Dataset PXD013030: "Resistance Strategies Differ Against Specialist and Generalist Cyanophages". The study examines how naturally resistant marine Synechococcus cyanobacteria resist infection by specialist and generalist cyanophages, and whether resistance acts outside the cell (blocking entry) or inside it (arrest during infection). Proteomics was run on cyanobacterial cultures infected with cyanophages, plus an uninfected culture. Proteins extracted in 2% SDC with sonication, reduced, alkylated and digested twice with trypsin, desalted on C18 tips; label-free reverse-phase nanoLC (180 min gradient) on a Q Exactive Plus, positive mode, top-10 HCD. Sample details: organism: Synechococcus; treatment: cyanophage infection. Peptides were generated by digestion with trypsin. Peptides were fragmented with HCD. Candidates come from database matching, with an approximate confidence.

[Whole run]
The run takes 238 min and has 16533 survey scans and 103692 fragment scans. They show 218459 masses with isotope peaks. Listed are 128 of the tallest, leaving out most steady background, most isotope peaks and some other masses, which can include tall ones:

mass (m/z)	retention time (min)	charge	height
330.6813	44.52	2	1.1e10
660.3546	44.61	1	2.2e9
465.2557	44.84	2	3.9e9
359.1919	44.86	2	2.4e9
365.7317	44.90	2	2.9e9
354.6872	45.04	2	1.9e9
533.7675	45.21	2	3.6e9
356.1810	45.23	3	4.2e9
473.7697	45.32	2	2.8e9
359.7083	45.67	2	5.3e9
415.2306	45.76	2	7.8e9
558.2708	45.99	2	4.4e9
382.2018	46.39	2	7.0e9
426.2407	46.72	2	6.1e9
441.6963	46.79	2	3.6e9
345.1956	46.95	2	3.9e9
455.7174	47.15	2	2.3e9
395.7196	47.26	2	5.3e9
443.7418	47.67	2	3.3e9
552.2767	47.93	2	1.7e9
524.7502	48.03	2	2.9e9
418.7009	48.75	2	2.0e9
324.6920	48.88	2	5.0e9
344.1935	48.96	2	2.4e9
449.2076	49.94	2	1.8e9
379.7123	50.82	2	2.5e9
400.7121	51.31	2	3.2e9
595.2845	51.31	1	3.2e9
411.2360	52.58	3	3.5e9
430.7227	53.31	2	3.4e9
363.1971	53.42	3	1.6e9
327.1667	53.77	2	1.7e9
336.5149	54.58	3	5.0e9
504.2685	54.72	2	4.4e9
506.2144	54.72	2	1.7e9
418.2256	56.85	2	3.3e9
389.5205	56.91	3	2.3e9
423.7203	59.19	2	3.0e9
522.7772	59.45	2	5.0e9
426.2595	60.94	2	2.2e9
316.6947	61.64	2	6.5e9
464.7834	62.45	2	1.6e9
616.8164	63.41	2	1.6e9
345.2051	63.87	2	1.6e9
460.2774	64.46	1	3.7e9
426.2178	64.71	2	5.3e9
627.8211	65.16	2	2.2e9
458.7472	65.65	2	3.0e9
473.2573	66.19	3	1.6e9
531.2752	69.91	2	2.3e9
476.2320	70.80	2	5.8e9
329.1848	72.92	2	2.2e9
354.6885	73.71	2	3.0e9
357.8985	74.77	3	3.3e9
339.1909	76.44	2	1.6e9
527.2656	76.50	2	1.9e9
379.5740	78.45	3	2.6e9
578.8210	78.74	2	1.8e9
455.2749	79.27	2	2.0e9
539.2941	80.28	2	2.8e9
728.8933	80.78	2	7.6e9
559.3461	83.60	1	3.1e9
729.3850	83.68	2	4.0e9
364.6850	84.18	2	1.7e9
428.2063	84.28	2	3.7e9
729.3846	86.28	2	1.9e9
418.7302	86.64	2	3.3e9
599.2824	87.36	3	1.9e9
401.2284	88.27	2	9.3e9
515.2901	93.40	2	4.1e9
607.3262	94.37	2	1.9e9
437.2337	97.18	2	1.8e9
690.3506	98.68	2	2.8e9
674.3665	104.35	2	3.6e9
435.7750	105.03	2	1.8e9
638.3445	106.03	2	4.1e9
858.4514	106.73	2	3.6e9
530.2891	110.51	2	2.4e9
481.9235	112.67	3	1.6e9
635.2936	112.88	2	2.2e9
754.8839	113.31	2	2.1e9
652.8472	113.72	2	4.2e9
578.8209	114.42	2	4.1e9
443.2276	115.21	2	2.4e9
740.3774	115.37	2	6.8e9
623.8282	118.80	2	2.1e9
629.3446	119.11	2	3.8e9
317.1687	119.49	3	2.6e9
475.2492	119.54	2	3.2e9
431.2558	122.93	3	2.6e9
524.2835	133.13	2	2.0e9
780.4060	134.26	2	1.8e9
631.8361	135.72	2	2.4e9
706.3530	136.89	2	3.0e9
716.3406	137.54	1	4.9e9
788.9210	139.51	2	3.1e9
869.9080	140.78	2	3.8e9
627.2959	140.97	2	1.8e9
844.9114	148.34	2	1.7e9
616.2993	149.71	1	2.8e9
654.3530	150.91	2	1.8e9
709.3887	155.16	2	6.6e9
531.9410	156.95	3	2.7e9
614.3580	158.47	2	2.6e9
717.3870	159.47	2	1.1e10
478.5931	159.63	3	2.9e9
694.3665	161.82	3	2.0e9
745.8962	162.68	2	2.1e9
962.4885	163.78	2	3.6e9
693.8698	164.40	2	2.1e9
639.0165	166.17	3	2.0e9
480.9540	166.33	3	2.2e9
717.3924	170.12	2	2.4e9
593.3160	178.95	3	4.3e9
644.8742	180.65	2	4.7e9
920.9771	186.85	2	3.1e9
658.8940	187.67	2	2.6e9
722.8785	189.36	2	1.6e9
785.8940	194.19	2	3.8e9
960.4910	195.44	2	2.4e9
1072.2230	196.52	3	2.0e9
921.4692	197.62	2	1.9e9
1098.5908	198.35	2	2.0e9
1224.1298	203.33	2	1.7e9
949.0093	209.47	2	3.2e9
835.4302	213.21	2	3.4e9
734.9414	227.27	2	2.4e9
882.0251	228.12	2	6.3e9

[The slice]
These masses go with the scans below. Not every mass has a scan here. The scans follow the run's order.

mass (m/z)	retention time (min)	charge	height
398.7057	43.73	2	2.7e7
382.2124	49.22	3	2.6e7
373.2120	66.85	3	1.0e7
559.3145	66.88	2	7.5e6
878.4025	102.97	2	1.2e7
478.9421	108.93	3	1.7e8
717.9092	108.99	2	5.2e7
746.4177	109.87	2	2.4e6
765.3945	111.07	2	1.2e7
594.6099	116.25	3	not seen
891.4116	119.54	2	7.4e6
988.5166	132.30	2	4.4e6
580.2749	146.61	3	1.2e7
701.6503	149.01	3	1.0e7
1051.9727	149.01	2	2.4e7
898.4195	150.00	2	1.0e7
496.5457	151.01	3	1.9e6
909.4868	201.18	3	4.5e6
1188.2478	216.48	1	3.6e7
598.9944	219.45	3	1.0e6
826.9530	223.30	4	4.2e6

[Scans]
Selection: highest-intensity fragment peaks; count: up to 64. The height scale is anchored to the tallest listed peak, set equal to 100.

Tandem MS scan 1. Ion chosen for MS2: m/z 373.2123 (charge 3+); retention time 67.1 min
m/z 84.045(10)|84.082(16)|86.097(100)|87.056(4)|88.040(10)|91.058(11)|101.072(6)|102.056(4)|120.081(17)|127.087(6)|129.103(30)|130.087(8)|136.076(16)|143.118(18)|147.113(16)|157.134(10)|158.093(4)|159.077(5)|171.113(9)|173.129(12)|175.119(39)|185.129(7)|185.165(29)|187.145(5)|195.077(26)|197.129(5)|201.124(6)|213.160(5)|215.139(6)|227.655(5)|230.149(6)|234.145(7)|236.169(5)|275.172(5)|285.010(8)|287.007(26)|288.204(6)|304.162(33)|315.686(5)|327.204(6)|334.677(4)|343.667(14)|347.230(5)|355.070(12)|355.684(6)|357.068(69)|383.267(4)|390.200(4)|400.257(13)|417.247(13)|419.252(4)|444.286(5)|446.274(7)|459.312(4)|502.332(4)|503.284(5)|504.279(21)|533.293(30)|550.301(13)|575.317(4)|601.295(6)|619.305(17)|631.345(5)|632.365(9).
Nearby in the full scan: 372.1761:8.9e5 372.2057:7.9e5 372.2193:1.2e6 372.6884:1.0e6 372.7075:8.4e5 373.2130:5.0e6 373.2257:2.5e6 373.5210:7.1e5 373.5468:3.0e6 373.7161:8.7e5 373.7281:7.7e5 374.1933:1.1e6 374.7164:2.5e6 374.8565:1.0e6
Interpretation: TKVAVDSIER (prob. 99%)
Annotation: 86.097 [imm(L/I)], 175.119 [y(1)], 304.162 [y(2)], 504.279 [y(4)], 619.305 [y(5)], 84.082 [imm(K-NH3)], 417.247 [y(3)], 400.257 [b(4)], 84.045 [imm(E-H2O)], 88.040 [imm(D)], 601.295 [y(5)-H2O], 230.149 [b(2)], 158.093 [y(1)-NH3], 102.056 [imm(E)]

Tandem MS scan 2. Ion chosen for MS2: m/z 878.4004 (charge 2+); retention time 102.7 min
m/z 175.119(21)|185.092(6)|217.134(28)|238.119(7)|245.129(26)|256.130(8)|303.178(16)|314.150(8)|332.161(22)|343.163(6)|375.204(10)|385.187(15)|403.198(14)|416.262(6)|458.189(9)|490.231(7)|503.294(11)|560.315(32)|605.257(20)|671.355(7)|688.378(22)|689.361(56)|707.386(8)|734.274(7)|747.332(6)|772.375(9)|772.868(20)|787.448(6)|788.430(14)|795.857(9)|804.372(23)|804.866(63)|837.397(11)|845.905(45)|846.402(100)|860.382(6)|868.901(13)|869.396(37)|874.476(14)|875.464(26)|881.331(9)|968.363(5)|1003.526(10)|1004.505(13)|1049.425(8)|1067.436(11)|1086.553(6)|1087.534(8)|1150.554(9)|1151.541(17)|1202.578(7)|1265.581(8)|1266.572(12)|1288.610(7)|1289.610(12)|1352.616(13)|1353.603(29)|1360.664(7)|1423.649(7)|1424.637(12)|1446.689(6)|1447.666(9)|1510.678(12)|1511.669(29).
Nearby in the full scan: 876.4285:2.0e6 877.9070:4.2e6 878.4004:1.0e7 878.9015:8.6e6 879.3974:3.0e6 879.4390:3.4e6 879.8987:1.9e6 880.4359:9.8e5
Interpretation: FPSASDM(ox)ESVQ(deam)GSIQR (prob. 95%); alternatively FPSASDM(ox)ESVQGSIQR with an M+1 precursor (prob. 5%)
The extra dalton could be deamidation or an isotope peak.
Annotation for the first candidate: 846.402 [precursor-CH4SO^2+], 804.866 [y(15)^2+], 689.361 [y(6)], 869.396 [precursor-H2O^2+], 560.315 [y(5)], 1511.669 [y(14)], 1353.603 [y(12)], 217.134 [a(2)], 245.129 [b(2)], 875.464 [y(8)], 332.161 [b(3)], 175.119 [y(1)], 605.257 [b(6)], 772.868 [y(15)-CH4SO^2+], 1151.541 [y(10)], 303.178 [y(2)], 385.187 [b(4)-H2O], 788.430 [y(7)], 403.198 [b(4)], 1004.505 [y(9)], 1266.572 [y(11)], 1424.637 [y(13)], 503.294 [y(4)], 1067.436 [b(10)], 375.204 [a(4)], 795.857 [y(15)-H2O^2+], 458.189 [internal PSASD], 1447.666 [y(14)-CH4SO], 881.331 [b(8)], 1087.534 [y(10)-CH4SO], 256.130 [internal PSA], 1049.425 [b(10)-H2O], 314.150 [b(3)-H2O], 671.355 [y(6)-H2O], 238.119 [internal PSA-H2O], 490.231 [b(5)], 734.274 [b(7)-H2O], 185.092 [internal PS], 747.332 [y(14)-H2O^2+], 416.262 [y(3)], 343.163 [internal PSAS], 968.363 [b(9)]

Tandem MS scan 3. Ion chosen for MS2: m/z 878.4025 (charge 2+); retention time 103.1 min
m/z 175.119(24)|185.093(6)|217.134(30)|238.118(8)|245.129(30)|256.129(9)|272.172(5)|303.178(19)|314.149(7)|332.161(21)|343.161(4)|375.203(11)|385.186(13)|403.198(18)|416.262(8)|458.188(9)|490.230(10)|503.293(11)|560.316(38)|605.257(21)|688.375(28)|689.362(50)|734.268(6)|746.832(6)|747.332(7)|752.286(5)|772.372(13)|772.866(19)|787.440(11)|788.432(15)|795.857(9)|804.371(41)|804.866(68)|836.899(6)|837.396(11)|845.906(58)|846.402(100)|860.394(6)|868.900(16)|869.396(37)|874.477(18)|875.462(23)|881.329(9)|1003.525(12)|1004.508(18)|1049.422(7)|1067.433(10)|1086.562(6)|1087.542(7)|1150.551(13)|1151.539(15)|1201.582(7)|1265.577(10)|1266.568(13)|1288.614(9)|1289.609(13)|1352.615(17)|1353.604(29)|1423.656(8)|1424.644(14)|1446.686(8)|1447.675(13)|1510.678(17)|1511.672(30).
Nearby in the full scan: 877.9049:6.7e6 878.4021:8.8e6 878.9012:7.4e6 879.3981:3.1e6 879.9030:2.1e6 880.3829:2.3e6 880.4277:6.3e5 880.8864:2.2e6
Interpretation: FPSASDM(ox)ESVQGSIQR with an M+1 precursor (prob. 80%); alternatively FPSASDM(ox)ESVQ(deam)GSIQR (prob. 10%)
The extra dalton could be deamidation or an isotope peak.
Annotation for the first candidate: 846.402 [precursor-CH4SO^2+ M+1], 804.866 [y(15)^2+ M+1], 845.906 [precursor-CH4SO^2+], 804.371 [y(15)^2+], 560.316 [y(5)], 869.396 [precursor-NH3^2+], 217.134 [a(2)], 245.129 [b(2)], 1511.672 [y(14) M+1], 688.375 [y(6)], 175.119 [y(1)], 332.161 [b(3)], 605.257 [b(6)], 303.178 [y(2)], 403.198 [b(4)], 874.477 [y(8)], 1510.678 [y(14)], 1352.615 [y(12)], 868.900 [precursor-H2O^2+], 772.372 [y(15)-CH4SO^2+], 385.186 [b(4)-H2O], 1150.551 [y(10)], 1289.609 [y(12)-CH4SO M+1], 1003.525 [y(9)], 787.440 [y(7)], 503.293 [y(4)], 375.203 [a(4)], 490.230 [b(5)], 1265.577 [y(11)], 1067.433 [b(10)], 256.129 [internal PSA], 795.857 [y(15)-NH3^2+], 1288.614 [y(12)-CH4SO], 881.329 [b(8)], 458.188 [internal PSASD], 1446.686 [y(14)-CH4SO], 1423.656 [y(13)], 238.118 [internal PSA-H2O], 416.262 [y(3)], 314.149 [b(3)-H2O], 1049.422 [b(10)-H2O], 747.332 [y(14)-NH3^2+], 1201.582 [y(11)-CH4SO], 1086.562 [y(10)-CH4SO], 746.832 [y(14)-H2O^2+], 185.093 [internal PS], 752.286 [b(7)], 343.161 [internal PSAS]

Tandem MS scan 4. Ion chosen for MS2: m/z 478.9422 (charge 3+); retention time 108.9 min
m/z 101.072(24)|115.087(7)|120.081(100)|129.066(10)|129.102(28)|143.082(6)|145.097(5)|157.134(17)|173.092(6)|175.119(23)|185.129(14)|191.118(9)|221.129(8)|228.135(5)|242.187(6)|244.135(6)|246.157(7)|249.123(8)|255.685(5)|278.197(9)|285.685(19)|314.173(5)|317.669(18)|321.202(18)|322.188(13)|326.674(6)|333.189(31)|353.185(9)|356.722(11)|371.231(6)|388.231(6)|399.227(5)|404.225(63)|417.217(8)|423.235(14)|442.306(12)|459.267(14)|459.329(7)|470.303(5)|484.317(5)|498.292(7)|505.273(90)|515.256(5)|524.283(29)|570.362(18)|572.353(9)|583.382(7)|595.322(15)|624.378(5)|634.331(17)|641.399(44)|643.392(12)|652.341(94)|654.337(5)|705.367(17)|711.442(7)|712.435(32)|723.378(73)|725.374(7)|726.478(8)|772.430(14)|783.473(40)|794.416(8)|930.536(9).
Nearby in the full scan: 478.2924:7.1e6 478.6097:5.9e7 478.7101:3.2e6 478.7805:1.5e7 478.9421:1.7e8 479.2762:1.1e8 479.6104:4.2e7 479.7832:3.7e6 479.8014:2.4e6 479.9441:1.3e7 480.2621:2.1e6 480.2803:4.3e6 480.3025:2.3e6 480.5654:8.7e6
Interpretation: KLTVQAAAFTASAR (prob. 99%)
Annotation: 120.081 [imm(F)], 652.341 [y(6)], 505.273 [y(5)], 723.378 [y(7)], 404.225 [y(4)], 641.399 [b(6)], 783.473 [b(8)], 712.435 [b(7)], 333.189 [y(3)], 101.072 [imm(Q)], 175.119 [y(1)], 285.685 [b(5)^2+], 570.362 [b(5)], 321.202 [b(6)^2+], 317.669 [y(6)-H2O^2+], 634.331 [y(6)-H2O], 705.367 [y(7)-H2O], 442.306 [b(4)], 356.722 [b(7)^2+], 353.185 [y(7)-H2O^2+], 930.536 [b(9)], 794.416 [y(8)], 221.129 [internal FT-CO], 249.123 [internal FT], 115.087 [internal AA-CO], 246.157 [y(2)], 244.135 [y(5)-H2O^2+], 143.082 [internal AA], 326.674 [y(6)^2+], 173.092 [internal TA], 242.187 [b(2)], 228.135 [internal VQ], 145.097 [internal TA-CO], 624.378 [b(6)-NH3]

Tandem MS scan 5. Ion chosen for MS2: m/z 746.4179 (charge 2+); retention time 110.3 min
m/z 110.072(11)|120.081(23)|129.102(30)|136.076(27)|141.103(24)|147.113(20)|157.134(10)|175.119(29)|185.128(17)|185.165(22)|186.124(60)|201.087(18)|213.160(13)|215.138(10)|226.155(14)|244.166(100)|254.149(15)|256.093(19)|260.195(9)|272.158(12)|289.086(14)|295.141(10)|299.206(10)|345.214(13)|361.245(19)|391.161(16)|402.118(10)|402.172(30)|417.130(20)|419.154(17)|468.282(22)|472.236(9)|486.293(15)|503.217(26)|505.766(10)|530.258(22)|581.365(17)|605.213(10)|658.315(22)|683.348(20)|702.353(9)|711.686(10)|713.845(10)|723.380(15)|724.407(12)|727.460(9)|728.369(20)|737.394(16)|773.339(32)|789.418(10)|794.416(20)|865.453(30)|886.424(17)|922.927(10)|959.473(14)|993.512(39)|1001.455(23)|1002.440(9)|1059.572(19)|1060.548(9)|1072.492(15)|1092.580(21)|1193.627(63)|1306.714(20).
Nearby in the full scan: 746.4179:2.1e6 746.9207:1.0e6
Compared with scan 4, this peptide measures about 57.02 Da heavier. Shared peaks include scan 4's y(1), y(7) and y(8). Shifted by that mass: scan 4's b(2) to 299.206.
Interpretation: K(cam)LTVQAAAFTASAR (prob. 75%); alternatively (cam)-KLTVQAAAFTASAR (prob. 15%)
Positional isomers that this scan does not fully resolve.
Annotation for the first candidate: 1193.627 [y(12)], 993.512 [y(10)], 865.453 [y(9)], 175.119 [y(1)], 120.081 [imm(F)], 1092.580 [y(11)], 1306.714 [y(13)], 794.416 [y(8)], 723.380 [y(7)], 299.206 [b(2)]

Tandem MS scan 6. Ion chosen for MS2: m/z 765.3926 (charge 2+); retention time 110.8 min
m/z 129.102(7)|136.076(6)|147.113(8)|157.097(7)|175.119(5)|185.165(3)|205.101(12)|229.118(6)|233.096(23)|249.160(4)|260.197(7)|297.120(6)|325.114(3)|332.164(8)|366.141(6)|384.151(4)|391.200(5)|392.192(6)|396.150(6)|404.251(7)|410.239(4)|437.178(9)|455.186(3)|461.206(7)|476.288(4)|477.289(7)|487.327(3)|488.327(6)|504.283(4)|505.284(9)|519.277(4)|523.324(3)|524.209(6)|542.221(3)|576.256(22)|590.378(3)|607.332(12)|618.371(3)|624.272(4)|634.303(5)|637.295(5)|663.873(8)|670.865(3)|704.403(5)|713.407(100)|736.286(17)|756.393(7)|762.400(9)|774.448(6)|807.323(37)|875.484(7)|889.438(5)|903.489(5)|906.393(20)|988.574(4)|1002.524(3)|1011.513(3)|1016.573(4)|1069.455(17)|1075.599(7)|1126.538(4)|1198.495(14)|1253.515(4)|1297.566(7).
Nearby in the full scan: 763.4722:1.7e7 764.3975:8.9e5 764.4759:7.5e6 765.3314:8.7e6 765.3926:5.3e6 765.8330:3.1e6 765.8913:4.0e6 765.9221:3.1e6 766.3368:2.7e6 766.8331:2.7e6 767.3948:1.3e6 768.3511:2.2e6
Interpretation: (pyro)-QGQSASLIKDDGSIK (prob. 99%)
Annotation: 437.178 [b(5)-H2O], 762.400 [y(7)], 147.113 [y(1)], 756.393 [precursor-H2O^2+], 1075.599 [y(10)], 129.102 [y(1)-H2O], 404.251 [y(4)], 875.484 [y(8)], 260.197 [y(2)], 366.141 [b(4)-H2O], 524.209 [b(6)-H2O], 297.120 [b(3)], 637.295 [b(7)-H2O], 634.303 [y(6)], 384.151 [b(4)], 1126.538 [b(11)], 519.277 [y(5)], 988.574 [y(9)], 542.221 [b(6)], 1011.513 [b(10)], 455.186 [b(5)]
Likely interfering peptide: TMVEYVAC(cam)PSC(cam)GR/2 at m/z 765.33, with 175.119 [y(1)], 233.096 [b(2)], 332.164 [b(3)], 461.206 [b(4)], 576.256 [y(5)], 624.272 [b(5)], 736.286 [y(6)], 807.323 [y(7)], 906.393 [y(8)], 1069.455 [y(9)], 1198.495 [y(10)], 1297.566 [y(11)]

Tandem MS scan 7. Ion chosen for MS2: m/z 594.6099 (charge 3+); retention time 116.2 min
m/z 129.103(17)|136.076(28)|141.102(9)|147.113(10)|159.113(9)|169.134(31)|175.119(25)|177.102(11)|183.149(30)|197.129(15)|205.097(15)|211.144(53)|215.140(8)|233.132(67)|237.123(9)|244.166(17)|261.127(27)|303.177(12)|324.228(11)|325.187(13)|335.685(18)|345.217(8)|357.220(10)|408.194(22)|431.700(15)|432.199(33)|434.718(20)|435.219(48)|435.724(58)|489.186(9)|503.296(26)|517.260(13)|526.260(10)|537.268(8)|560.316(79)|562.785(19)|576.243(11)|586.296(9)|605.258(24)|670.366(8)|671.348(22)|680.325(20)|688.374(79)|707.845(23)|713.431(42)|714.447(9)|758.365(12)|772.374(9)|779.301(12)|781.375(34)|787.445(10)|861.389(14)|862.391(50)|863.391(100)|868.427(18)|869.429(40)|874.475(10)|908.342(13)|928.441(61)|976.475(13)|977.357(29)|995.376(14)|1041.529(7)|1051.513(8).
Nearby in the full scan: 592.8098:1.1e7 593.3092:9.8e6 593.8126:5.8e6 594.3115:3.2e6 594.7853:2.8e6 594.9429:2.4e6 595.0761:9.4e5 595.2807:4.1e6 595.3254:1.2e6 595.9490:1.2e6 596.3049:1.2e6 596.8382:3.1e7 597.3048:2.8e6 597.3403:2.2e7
Against scan 2, this peptide measures about 26.02 Da heavier. Recurring here: scan 2's y(1), y(2), y(4) and y(5).
Interpretation: (carb)-FPSASDMESVQGSIQR (prob. 60%); alternatively something unlisted (prob. 40%)
Annotation: 560.316 [y(5)], 688.374 [y(6)], 977.357 [b(9)-H2O], 503.296 [y(4)], 175.119 [y(1)], 671.348 [y(6)-NH3], 335.685 [y(6)-H2O^2+], 995.376 [b(9)], 908.342 [b(8)], 779.301 [b(7)], 303.177 [y(2)], 874.475 [y(8)], 787.445 [y(7)], 670.366 [y(6)-H2O]

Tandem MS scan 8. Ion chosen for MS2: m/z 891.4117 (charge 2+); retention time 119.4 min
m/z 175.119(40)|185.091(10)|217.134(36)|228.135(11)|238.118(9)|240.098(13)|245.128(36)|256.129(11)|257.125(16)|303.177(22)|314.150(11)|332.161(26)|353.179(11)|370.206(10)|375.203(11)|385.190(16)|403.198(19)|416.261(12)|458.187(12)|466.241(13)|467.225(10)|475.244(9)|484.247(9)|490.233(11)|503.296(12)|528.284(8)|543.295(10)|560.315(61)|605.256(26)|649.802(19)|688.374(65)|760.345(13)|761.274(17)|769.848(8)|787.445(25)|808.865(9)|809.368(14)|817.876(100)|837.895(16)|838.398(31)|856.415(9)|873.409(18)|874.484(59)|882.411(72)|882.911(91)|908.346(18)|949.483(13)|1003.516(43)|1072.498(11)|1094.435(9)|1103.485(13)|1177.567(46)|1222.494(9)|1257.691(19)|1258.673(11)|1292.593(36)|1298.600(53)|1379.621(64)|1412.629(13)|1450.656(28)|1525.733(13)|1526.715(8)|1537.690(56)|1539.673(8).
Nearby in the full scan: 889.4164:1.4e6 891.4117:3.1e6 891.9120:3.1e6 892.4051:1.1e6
Interpretation: unidentified

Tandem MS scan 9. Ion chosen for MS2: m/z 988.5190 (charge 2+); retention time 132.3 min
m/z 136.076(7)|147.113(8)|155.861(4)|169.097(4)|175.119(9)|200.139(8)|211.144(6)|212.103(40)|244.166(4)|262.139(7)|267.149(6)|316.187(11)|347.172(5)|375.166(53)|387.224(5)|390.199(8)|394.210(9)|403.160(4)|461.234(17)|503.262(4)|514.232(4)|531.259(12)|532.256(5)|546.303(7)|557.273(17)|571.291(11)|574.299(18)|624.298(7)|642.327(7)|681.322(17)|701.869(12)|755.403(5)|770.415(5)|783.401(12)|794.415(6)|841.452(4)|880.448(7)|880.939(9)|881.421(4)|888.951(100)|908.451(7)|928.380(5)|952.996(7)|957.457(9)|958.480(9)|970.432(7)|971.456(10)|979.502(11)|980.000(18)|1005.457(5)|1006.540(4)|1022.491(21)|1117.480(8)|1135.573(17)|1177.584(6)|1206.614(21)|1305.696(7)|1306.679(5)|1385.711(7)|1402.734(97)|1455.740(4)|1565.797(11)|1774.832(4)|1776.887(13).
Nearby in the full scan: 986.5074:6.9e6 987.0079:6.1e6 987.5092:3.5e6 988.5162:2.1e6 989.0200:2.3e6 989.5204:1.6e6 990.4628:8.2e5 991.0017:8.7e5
Interpretation: AKPNYPVALNNLGYAQDK (prob. 99%)
Annotation: 888.951 [y(16)^2+], 1402.734 [y(13)], 375.166 [internal PNY], 212.103 [internal PN], 1022.491 [y(9)], 1206.614 [y(11)], 574.299 [b(5)], 980.000 [precursor-NH3^2+], 461.234 [y(4)], 557.273 [b(5)-NH3], 681.322 [y(6)], 1135.573 [y(10)], 1776.887 [y(16)], 701.869 [y(13)^2+], 783.401 [y(14)^2+], 979.502 [precursor-H2O^2+], 1565.797 [y(14)], 571.291 [internal PNYPV], 394.210 [b(4)-NH3], 147.113 [y(1)], 390.199 [y(3)], 200.139 [b(2)], 908.451 [y(8)], 642.327 [internal PNYPVA], 624.298 [y(5)], 1385.711 [y(13)-NH3], 546.303 [a(5)], 136.076 [imm(Y)], 262.139 [y(2)], 952.996 [y(17)^2+], 770.415 [b(7)], 1005.457 [y(9)-NH3], 503.262 [internal KPNY], 841.452 [b(8)]

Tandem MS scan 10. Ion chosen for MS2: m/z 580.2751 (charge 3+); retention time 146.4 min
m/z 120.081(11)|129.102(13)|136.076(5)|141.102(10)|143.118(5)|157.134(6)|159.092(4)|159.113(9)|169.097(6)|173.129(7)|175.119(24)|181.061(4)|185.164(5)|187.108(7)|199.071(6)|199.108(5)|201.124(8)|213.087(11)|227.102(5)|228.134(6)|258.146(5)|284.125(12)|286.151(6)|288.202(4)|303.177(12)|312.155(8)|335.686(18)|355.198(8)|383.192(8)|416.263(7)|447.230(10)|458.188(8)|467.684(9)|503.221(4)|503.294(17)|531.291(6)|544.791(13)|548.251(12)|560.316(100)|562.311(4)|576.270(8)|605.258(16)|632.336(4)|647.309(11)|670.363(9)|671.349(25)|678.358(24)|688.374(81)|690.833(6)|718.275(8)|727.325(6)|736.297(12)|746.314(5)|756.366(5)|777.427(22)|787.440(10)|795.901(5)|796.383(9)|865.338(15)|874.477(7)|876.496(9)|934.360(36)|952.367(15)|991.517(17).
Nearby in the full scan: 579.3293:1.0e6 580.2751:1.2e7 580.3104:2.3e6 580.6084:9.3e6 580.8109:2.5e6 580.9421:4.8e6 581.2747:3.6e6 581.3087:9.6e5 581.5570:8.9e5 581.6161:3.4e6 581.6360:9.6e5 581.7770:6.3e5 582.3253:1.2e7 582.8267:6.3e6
Against scan 2, this peptide measures about 16.98 Da lighter. Shared peaks include that scan's b(6), y(1), y(2), y(3), y(4) and y(5).
Interpretation: FPSASDMESVQGSIQR (prob. 99%)
Annotation: 560.316 [y(5)], 688.374 [y(6)], 934.360 [b(9)-H2O], 671.349 [y(6)-NH3], 175.119 [y(1)], 335.686 [y(6)-H2O^2+], 503.294 [y(4)], 605.258 [b(6)], 865.338 [b(8)], 952.367 [b(9)], 736.297 [b(7)], 303.177 [y(2)], 120.081 [imm(F)], 787.440 [y(7)], 159.113 [internal SV-CO], 670.363 [y(6)-H2O], 458.188 [internal PSASD], 201.124 [internal SI], 173.129 [internal SI-CO], 187.108 [internal SV], 416.263 [y(3)], 874.477 [y(8)], 228.134 [internal VQ], 286.151 [y(2)-NH3], 169.097 [internal SV-H2O], 258.146 [internal GSI]

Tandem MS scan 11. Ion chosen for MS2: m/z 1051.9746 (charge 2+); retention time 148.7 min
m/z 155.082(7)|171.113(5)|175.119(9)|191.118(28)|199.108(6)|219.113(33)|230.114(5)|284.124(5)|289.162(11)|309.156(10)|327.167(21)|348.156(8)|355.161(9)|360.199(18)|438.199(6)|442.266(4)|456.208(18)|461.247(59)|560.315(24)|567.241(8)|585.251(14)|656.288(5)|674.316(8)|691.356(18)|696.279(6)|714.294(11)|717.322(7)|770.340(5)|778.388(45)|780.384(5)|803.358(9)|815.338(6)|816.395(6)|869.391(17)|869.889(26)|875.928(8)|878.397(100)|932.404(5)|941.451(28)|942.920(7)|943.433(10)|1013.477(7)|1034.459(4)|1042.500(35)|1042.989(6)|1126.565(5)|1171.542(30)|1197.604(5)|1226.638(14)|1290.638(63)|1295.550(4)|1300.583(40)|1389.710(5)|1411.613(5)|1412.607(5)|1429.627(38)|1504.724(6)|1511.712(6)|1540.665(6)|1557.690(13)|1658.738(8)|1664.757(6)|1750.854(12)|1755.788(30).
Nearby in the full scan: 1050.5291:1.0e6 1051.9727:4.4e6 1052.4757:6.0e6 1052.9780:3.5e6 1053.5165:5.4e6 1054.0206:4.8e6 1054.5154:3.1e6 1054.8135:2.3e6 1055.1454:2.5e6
Interpretation: AFEPTQEEETYSMVTANR (prob. 99%)
Annotation: 878.397 [y(15)^2+], 461.247 [y(4)], 778.388 [y(7)], 1300.583 [y(11)], 1429.627 [y(12)], 1042.500 [y(9)], 219.113 [b(2)], 1755.788 [y(15)], 1171.542 [y(10)], 941.451 [y(8)], 191.118 [a(2)], 869.889 [y(15)-NH3^2+], 560.315 [y(5)], 327.167 [internal PTQ], 360.199 [y(3)], 691.356 [y(6)], 456.208 [internal EPTQ], 869.391 [y(15)-H2O^2+], 585.251 [internal PTQEE], 1557.690 [y(13)], 714.294 [internal PTQEEE], 289.162 [y(2)], 309.156 [internal PTQ-H2O], 175.119 [y(1)], 803.358 [b(7)], 674.316 [b(6)], 348.156 [b(3)], 1658.738 [y(14)], 942.920 [y(16)^2+], 199.108 [internal PT], 1540.665 [y(13)-NH3], 230.114 [internal TQ], 770.340 [y(13)-H2O^2+], 1412.607 [y(12)-H2O M+1], 171.113 [internal PT-CO], 932.404 [b(8)], 1411.613 [y(12)-H2O]

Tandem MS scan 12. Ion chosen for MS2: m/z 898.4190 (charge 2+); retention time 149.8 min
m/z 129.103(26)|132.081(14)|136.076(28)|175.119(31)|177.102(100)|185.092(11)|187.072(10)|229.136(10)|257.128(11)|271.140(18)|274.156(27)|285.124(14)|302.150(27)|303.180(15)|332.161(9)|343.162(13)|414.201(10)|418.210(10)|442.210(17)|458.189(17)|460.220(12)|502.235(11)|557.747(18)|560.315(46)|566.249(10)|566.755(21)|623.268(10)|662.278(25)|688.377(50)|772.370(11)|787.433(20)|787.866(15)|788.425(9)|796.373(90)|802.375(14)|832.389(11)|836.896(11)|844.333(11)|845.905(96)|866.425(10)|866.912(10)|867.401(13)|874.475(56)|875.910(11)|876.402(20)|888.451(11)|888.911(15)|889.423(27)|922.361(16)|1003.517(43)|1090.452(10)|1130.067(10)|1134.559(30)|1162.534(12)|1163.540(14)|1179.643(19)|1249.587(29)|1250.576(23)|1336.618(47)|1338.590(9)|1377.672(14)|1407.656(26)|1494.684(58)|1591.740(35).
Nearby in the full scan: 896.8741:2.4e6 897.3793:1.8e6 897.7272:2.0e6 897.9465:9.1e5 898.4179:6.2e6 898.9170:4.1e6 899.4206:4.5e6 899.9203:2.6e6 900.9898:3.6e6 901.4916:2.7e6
Compared with scan 10, this peptide measures about 57.02 Da heavier. The peaks in common include that scan's y(1), y(2), y(5), y(6) and y(8). Moved by the same mass: scan 10's b(6) to 662.278, b(8) to 922.361.
Interpretation: (cam)-FPSASDMESVQGSIQR (prob. 70%); alternatively something unlisted (prob. 30%)
Annotation: 177.102 [a(1)], 796.373 [y(15)^2+], 1494.684 [y(14)], 874.475 [y(8)], 688.377 [y(6)], 1336.618 [y(12)], 560.315 [y(5)], 1003.517 [y(9)], 1591.740 [y(15)], 175.119 [y(1)], 1134.559 [y(10)], 1249.587 [y(11)], 302.150 [b(2)], 274.156 [a(2)], 1407.656 [y(13)], 662.278 [b(6)], 442.210 [b(4)-H2O], 458.189 [internal PSASD], 922.361 [b(8)], 303.180 [y(2)], 787.866 [y(15)-NH3^2+], 343.162 [internal PSAS], 460.220 [b(4)], 185.092 [internal PS], 1090.452 [b(10)-H2O]

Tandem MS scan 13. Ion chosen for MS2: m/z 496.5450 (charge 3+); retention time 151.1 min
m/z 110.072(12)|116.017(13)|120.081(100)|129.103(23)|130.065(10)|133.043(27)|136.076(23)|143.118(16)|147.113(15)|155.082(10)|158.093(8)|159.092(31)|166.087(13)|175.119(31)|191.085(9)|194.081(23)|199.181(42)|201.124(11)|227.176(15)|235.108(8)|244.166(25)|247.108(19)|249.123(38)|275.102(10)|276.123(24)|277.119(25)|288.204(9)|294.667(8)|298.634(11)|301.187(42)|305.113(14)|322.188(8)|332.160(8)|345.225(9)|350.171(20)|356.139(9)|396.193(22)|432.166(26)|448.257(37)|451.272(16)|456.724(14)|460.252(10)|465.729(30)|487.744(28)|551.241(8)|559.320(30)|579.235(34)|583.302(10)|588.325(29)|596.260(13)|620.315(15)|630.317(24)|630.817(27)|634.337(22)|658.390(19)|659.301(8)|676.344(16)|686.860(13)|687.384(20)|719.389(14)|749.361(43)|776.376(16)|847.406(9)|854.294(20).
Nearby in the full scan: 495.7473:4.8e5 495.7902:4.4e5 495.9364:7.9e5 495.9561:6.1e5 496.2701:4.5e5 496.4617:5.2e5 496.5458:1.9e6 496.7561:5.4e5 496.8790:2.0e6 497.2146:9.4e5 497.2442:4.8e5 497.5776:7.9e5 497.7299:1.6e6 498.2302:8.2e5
Interpretation: C(cam)RDFC(cam)DWFGPK (prob. 99%)
Annotation: 120.081 [imm(F)], 749.361 [y(6)], 301.187 [y(3)], 448.257 [y(4)], 579.235 [b(4)], 159.092 [imm(W)], 133.043 [a(1)], 432.166 [b(3)], 244.166 [y(2)], 129.103 [y(1)-H2O], 634.337 [y(5)], 854.294 [b(6)], 147.113 [y(1)], 551.241 [a(4)]

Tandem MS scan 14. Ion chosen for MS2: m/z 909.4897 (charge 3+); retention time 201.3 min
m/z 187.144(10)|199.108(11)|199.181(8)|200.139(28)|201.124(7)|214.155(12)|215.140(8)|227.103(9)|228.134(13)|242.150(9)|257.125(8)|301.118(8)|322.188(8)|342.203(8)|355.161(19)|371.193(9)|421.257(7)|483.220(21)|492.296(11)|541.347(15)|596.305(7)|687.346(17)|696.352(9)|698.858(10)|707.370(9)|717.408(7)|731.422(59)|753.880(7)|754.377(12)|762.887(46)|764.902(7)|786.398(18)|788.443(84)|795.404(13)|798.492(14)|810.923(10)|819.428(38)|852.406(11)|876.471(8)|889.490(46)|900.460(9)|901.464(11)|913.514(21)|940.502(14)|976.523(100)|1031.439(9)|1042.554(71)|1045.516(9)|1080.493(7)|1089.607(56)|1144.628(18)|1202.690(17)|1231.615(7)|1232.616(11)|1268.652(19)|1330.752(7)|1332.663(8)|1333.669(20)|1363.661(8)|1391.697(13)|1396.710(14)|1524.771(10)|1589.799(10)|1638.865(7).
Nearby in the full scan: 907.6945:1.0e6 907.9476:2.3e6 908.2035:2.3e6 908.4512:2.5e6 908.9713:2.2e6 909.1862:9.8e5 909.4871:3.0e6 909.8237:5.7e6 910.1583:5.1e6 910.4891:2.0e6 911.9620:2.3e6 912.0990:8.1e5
Interpretation: RITGISGLDEPEQQLLSTGPAAAVFR (prob. 99%)
Annotation: 976.523 [y(10)], 788.443 [y(8)], 1042.554 [b(10)], 731.422 [y(7)], 1089.607 [y(11)], 762.887 [b(14)^2+], 889.490 [y(9)], 819.428 [b(15)^2+], 913.514 [b(9)], 483.220 [internal PEQQ], 355.161 [internal PEQ], 1268.652 [b(12)], 1202.690 [y(12)], 541.347 [b(5)], 798.492 [b(8)], 1396.710 [b(13)], 214.155 [internal QL-CO], 754.377 [b(14)-NH3^2+], 492.296 [y(4)], 199.108 [internal EP-CO], 187.144 [internal IT-CO], 698.858 [b(13)^2+], 1524.771 [b(14)], 810.923 [b(15)-NH3^2+], 227.103 [internal EP], 242.150 [internal QL], 257.125 [internal QQ], 322.188 [y(2)], 215.140 [internal IT], 1330.752 [y(13)], 753.880 [b(14)-H2O^2+], 596.305 [internal PEQQL], 201.124 [internal IS], 421.257 [y(3)]

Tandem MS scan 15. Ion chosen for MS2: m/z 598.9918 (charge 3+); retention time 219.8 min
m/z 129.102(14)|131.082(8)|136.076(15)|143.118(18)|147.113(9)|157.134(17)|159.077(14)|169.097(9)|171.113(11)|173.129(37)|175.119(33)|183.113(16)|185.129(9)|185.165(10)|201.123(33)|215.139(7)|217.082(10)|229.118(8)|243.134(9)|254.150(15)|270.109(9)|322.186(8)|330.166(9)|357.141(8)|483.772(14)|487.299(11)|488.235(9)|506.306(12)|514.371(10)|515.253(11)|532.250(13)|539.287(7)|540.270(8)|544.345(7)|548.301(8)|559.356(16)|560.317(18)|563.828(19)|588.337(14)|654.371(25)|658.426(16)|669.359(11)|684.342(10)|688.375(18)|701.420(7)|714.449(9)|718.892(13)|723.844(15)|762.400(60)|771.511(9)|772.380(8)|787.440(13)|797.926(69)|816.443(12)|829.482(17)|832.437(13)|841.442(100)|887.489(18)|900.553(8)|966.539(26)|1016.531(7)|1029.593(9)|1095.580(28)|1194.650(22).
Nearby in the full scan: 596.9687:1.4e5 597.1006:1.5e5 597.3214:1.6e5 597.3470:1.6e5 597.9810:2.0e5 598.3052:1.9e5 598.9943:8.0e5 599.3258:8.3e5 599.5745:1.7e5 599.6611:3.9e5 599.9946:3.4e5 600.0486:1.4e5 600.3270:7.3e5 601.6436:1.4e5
Interpretation: ISASEIVEHDAELLLR (prob. 99%)
Annotation: 841.442 [y(15)^2+], 797.926 [y(14)^2+], 762.400 [y(13)^2+], 173.129 [a(2)], 201.123 [b(2)], 175.119 [y(1)], 1095.580 [y(9)], 966.539 [y(8)], 654.371 [y(11)^2+], 1194.650 [y(10)], 829.482 [y(7)], 183.113 [b(2)-H2O], 254.150 [b(3)-H2O], 159.077 [internal SA], 483.772 [y(8)^2+], 718.892 [y(12)^2+], 832.437 [y(15)-H2O^2+], 217.082 [internal SE], 514.371 [y(4)], 330.166 [internal SEI], 243.134 [internal EI], 714.449 [y(6)], 488.235 [b(5)], 131.082 [internal SA-CO], 229.118 [internal VE], 215.139 [internal EI-CO], 539.287 [y(9)-H2O^2+]

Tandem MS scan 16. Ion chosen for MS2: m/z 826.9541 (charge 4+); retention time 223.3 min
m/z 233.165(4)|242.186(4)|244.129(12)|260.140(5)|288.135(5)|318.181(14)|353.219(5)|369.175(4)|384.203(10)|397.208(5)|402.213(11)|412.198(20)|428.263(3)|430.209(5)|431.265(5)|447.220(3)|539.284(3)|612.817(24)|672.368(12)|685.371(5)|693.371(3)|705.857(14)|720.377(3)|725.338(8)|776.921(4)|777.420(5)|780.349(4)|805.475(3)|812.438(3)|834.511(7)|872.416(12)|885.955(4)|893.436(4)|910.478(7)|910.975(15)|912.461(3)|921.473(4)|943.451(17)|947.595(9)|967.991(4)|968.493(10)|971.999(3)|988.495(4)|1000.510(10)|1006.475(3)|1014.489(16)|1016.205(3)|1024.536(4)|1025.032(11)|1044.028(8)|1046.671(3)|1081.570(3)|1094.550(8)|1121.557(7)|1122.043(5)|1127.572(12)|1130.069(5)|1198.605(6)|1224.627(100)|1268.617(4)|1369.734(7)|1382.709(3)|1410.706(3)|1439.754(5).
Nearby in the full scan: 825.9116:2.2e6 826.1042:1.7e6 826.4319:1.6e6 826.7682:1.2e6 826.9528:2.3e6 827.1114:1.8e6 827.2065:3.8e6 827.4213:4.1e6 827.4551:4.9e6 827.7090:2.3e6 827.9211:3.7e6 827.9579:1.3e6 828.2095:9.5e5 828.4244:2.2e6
Interpretation: IKPGEIPVLVATSGTAM(ox)AIGALAASEDDRPPLK (prob. 99%)
Annotation: 1127.572 [y(10)], 1000.510 [y(20)^2+], 947.595 [b(9)], 1094.550 [y(22)^2+], 1044.028 [y(21)^2+], 1121.557 [y(23)-NH3^2+], 834.511 [b(8)], 1198.605 [y(11)], 1130.069 [y(23)^2+], 777.420 [y(15)^2+ M+1], 397.208 [internal PGEI], 1439.754 [y(14)], 885.955 [y(17)^2+], 242.186 [b(2)], 921.473 [y(18)^2+], 776.921 [y(15)^2+], 720.377 [y(14)^2+], 971.999 [y(19)^2+], 1046.671 [b(10)], 812.438 [y(16)^2+], 912.461 [y(18)-H2O^2+]

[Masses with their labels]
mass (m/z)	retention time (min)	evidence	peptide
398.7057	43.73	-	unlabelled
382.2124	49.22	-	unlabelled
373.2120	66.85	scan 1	TKVAVDSIER
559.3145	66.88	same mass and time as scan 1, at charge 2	TKVAVDSIER
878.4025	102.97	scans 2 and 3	FPSASDM(ox)ESVQ(deam)GSIQR
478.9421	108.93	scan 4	KLTVQAAAFTASAR
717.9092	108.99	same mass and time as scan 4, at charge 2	KLTVQAAAFTASAR
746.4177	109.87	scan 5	K(cam)LTVQAAAFTASAR (site uncertain)
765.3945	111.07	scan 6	(pyro)-QGQSASLIKDDGSIK
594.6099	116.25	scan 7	(carb)-FPSASDMESVQGSIQR (uncertain)
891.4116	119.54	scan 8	unlabelled
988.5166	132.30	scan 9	AKPNYPVALNNLGYAQDK
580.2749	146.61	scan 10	FPSASDMESVQGSIQR
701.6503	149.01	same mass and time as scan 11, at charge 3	AFEPTQEEETYSMVTANR
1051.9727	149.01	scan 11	AFEPTQEEETYSMVTANR
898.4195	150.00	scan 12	(cam)-FPSASDMESVQGSIQR (uncertain)
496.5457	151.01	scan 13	C(cam)RDFC(cam)DWFGPK
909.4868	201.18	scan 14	RITGISGLDEPEQQLLSTGPAAAVFR
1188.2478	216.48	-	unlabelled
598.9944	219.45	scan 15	ISASEIVEHDAELLLR
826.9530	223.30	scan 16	IKPGEIPVLVATSGTAM(ox)AIGALAASEDDRPPLK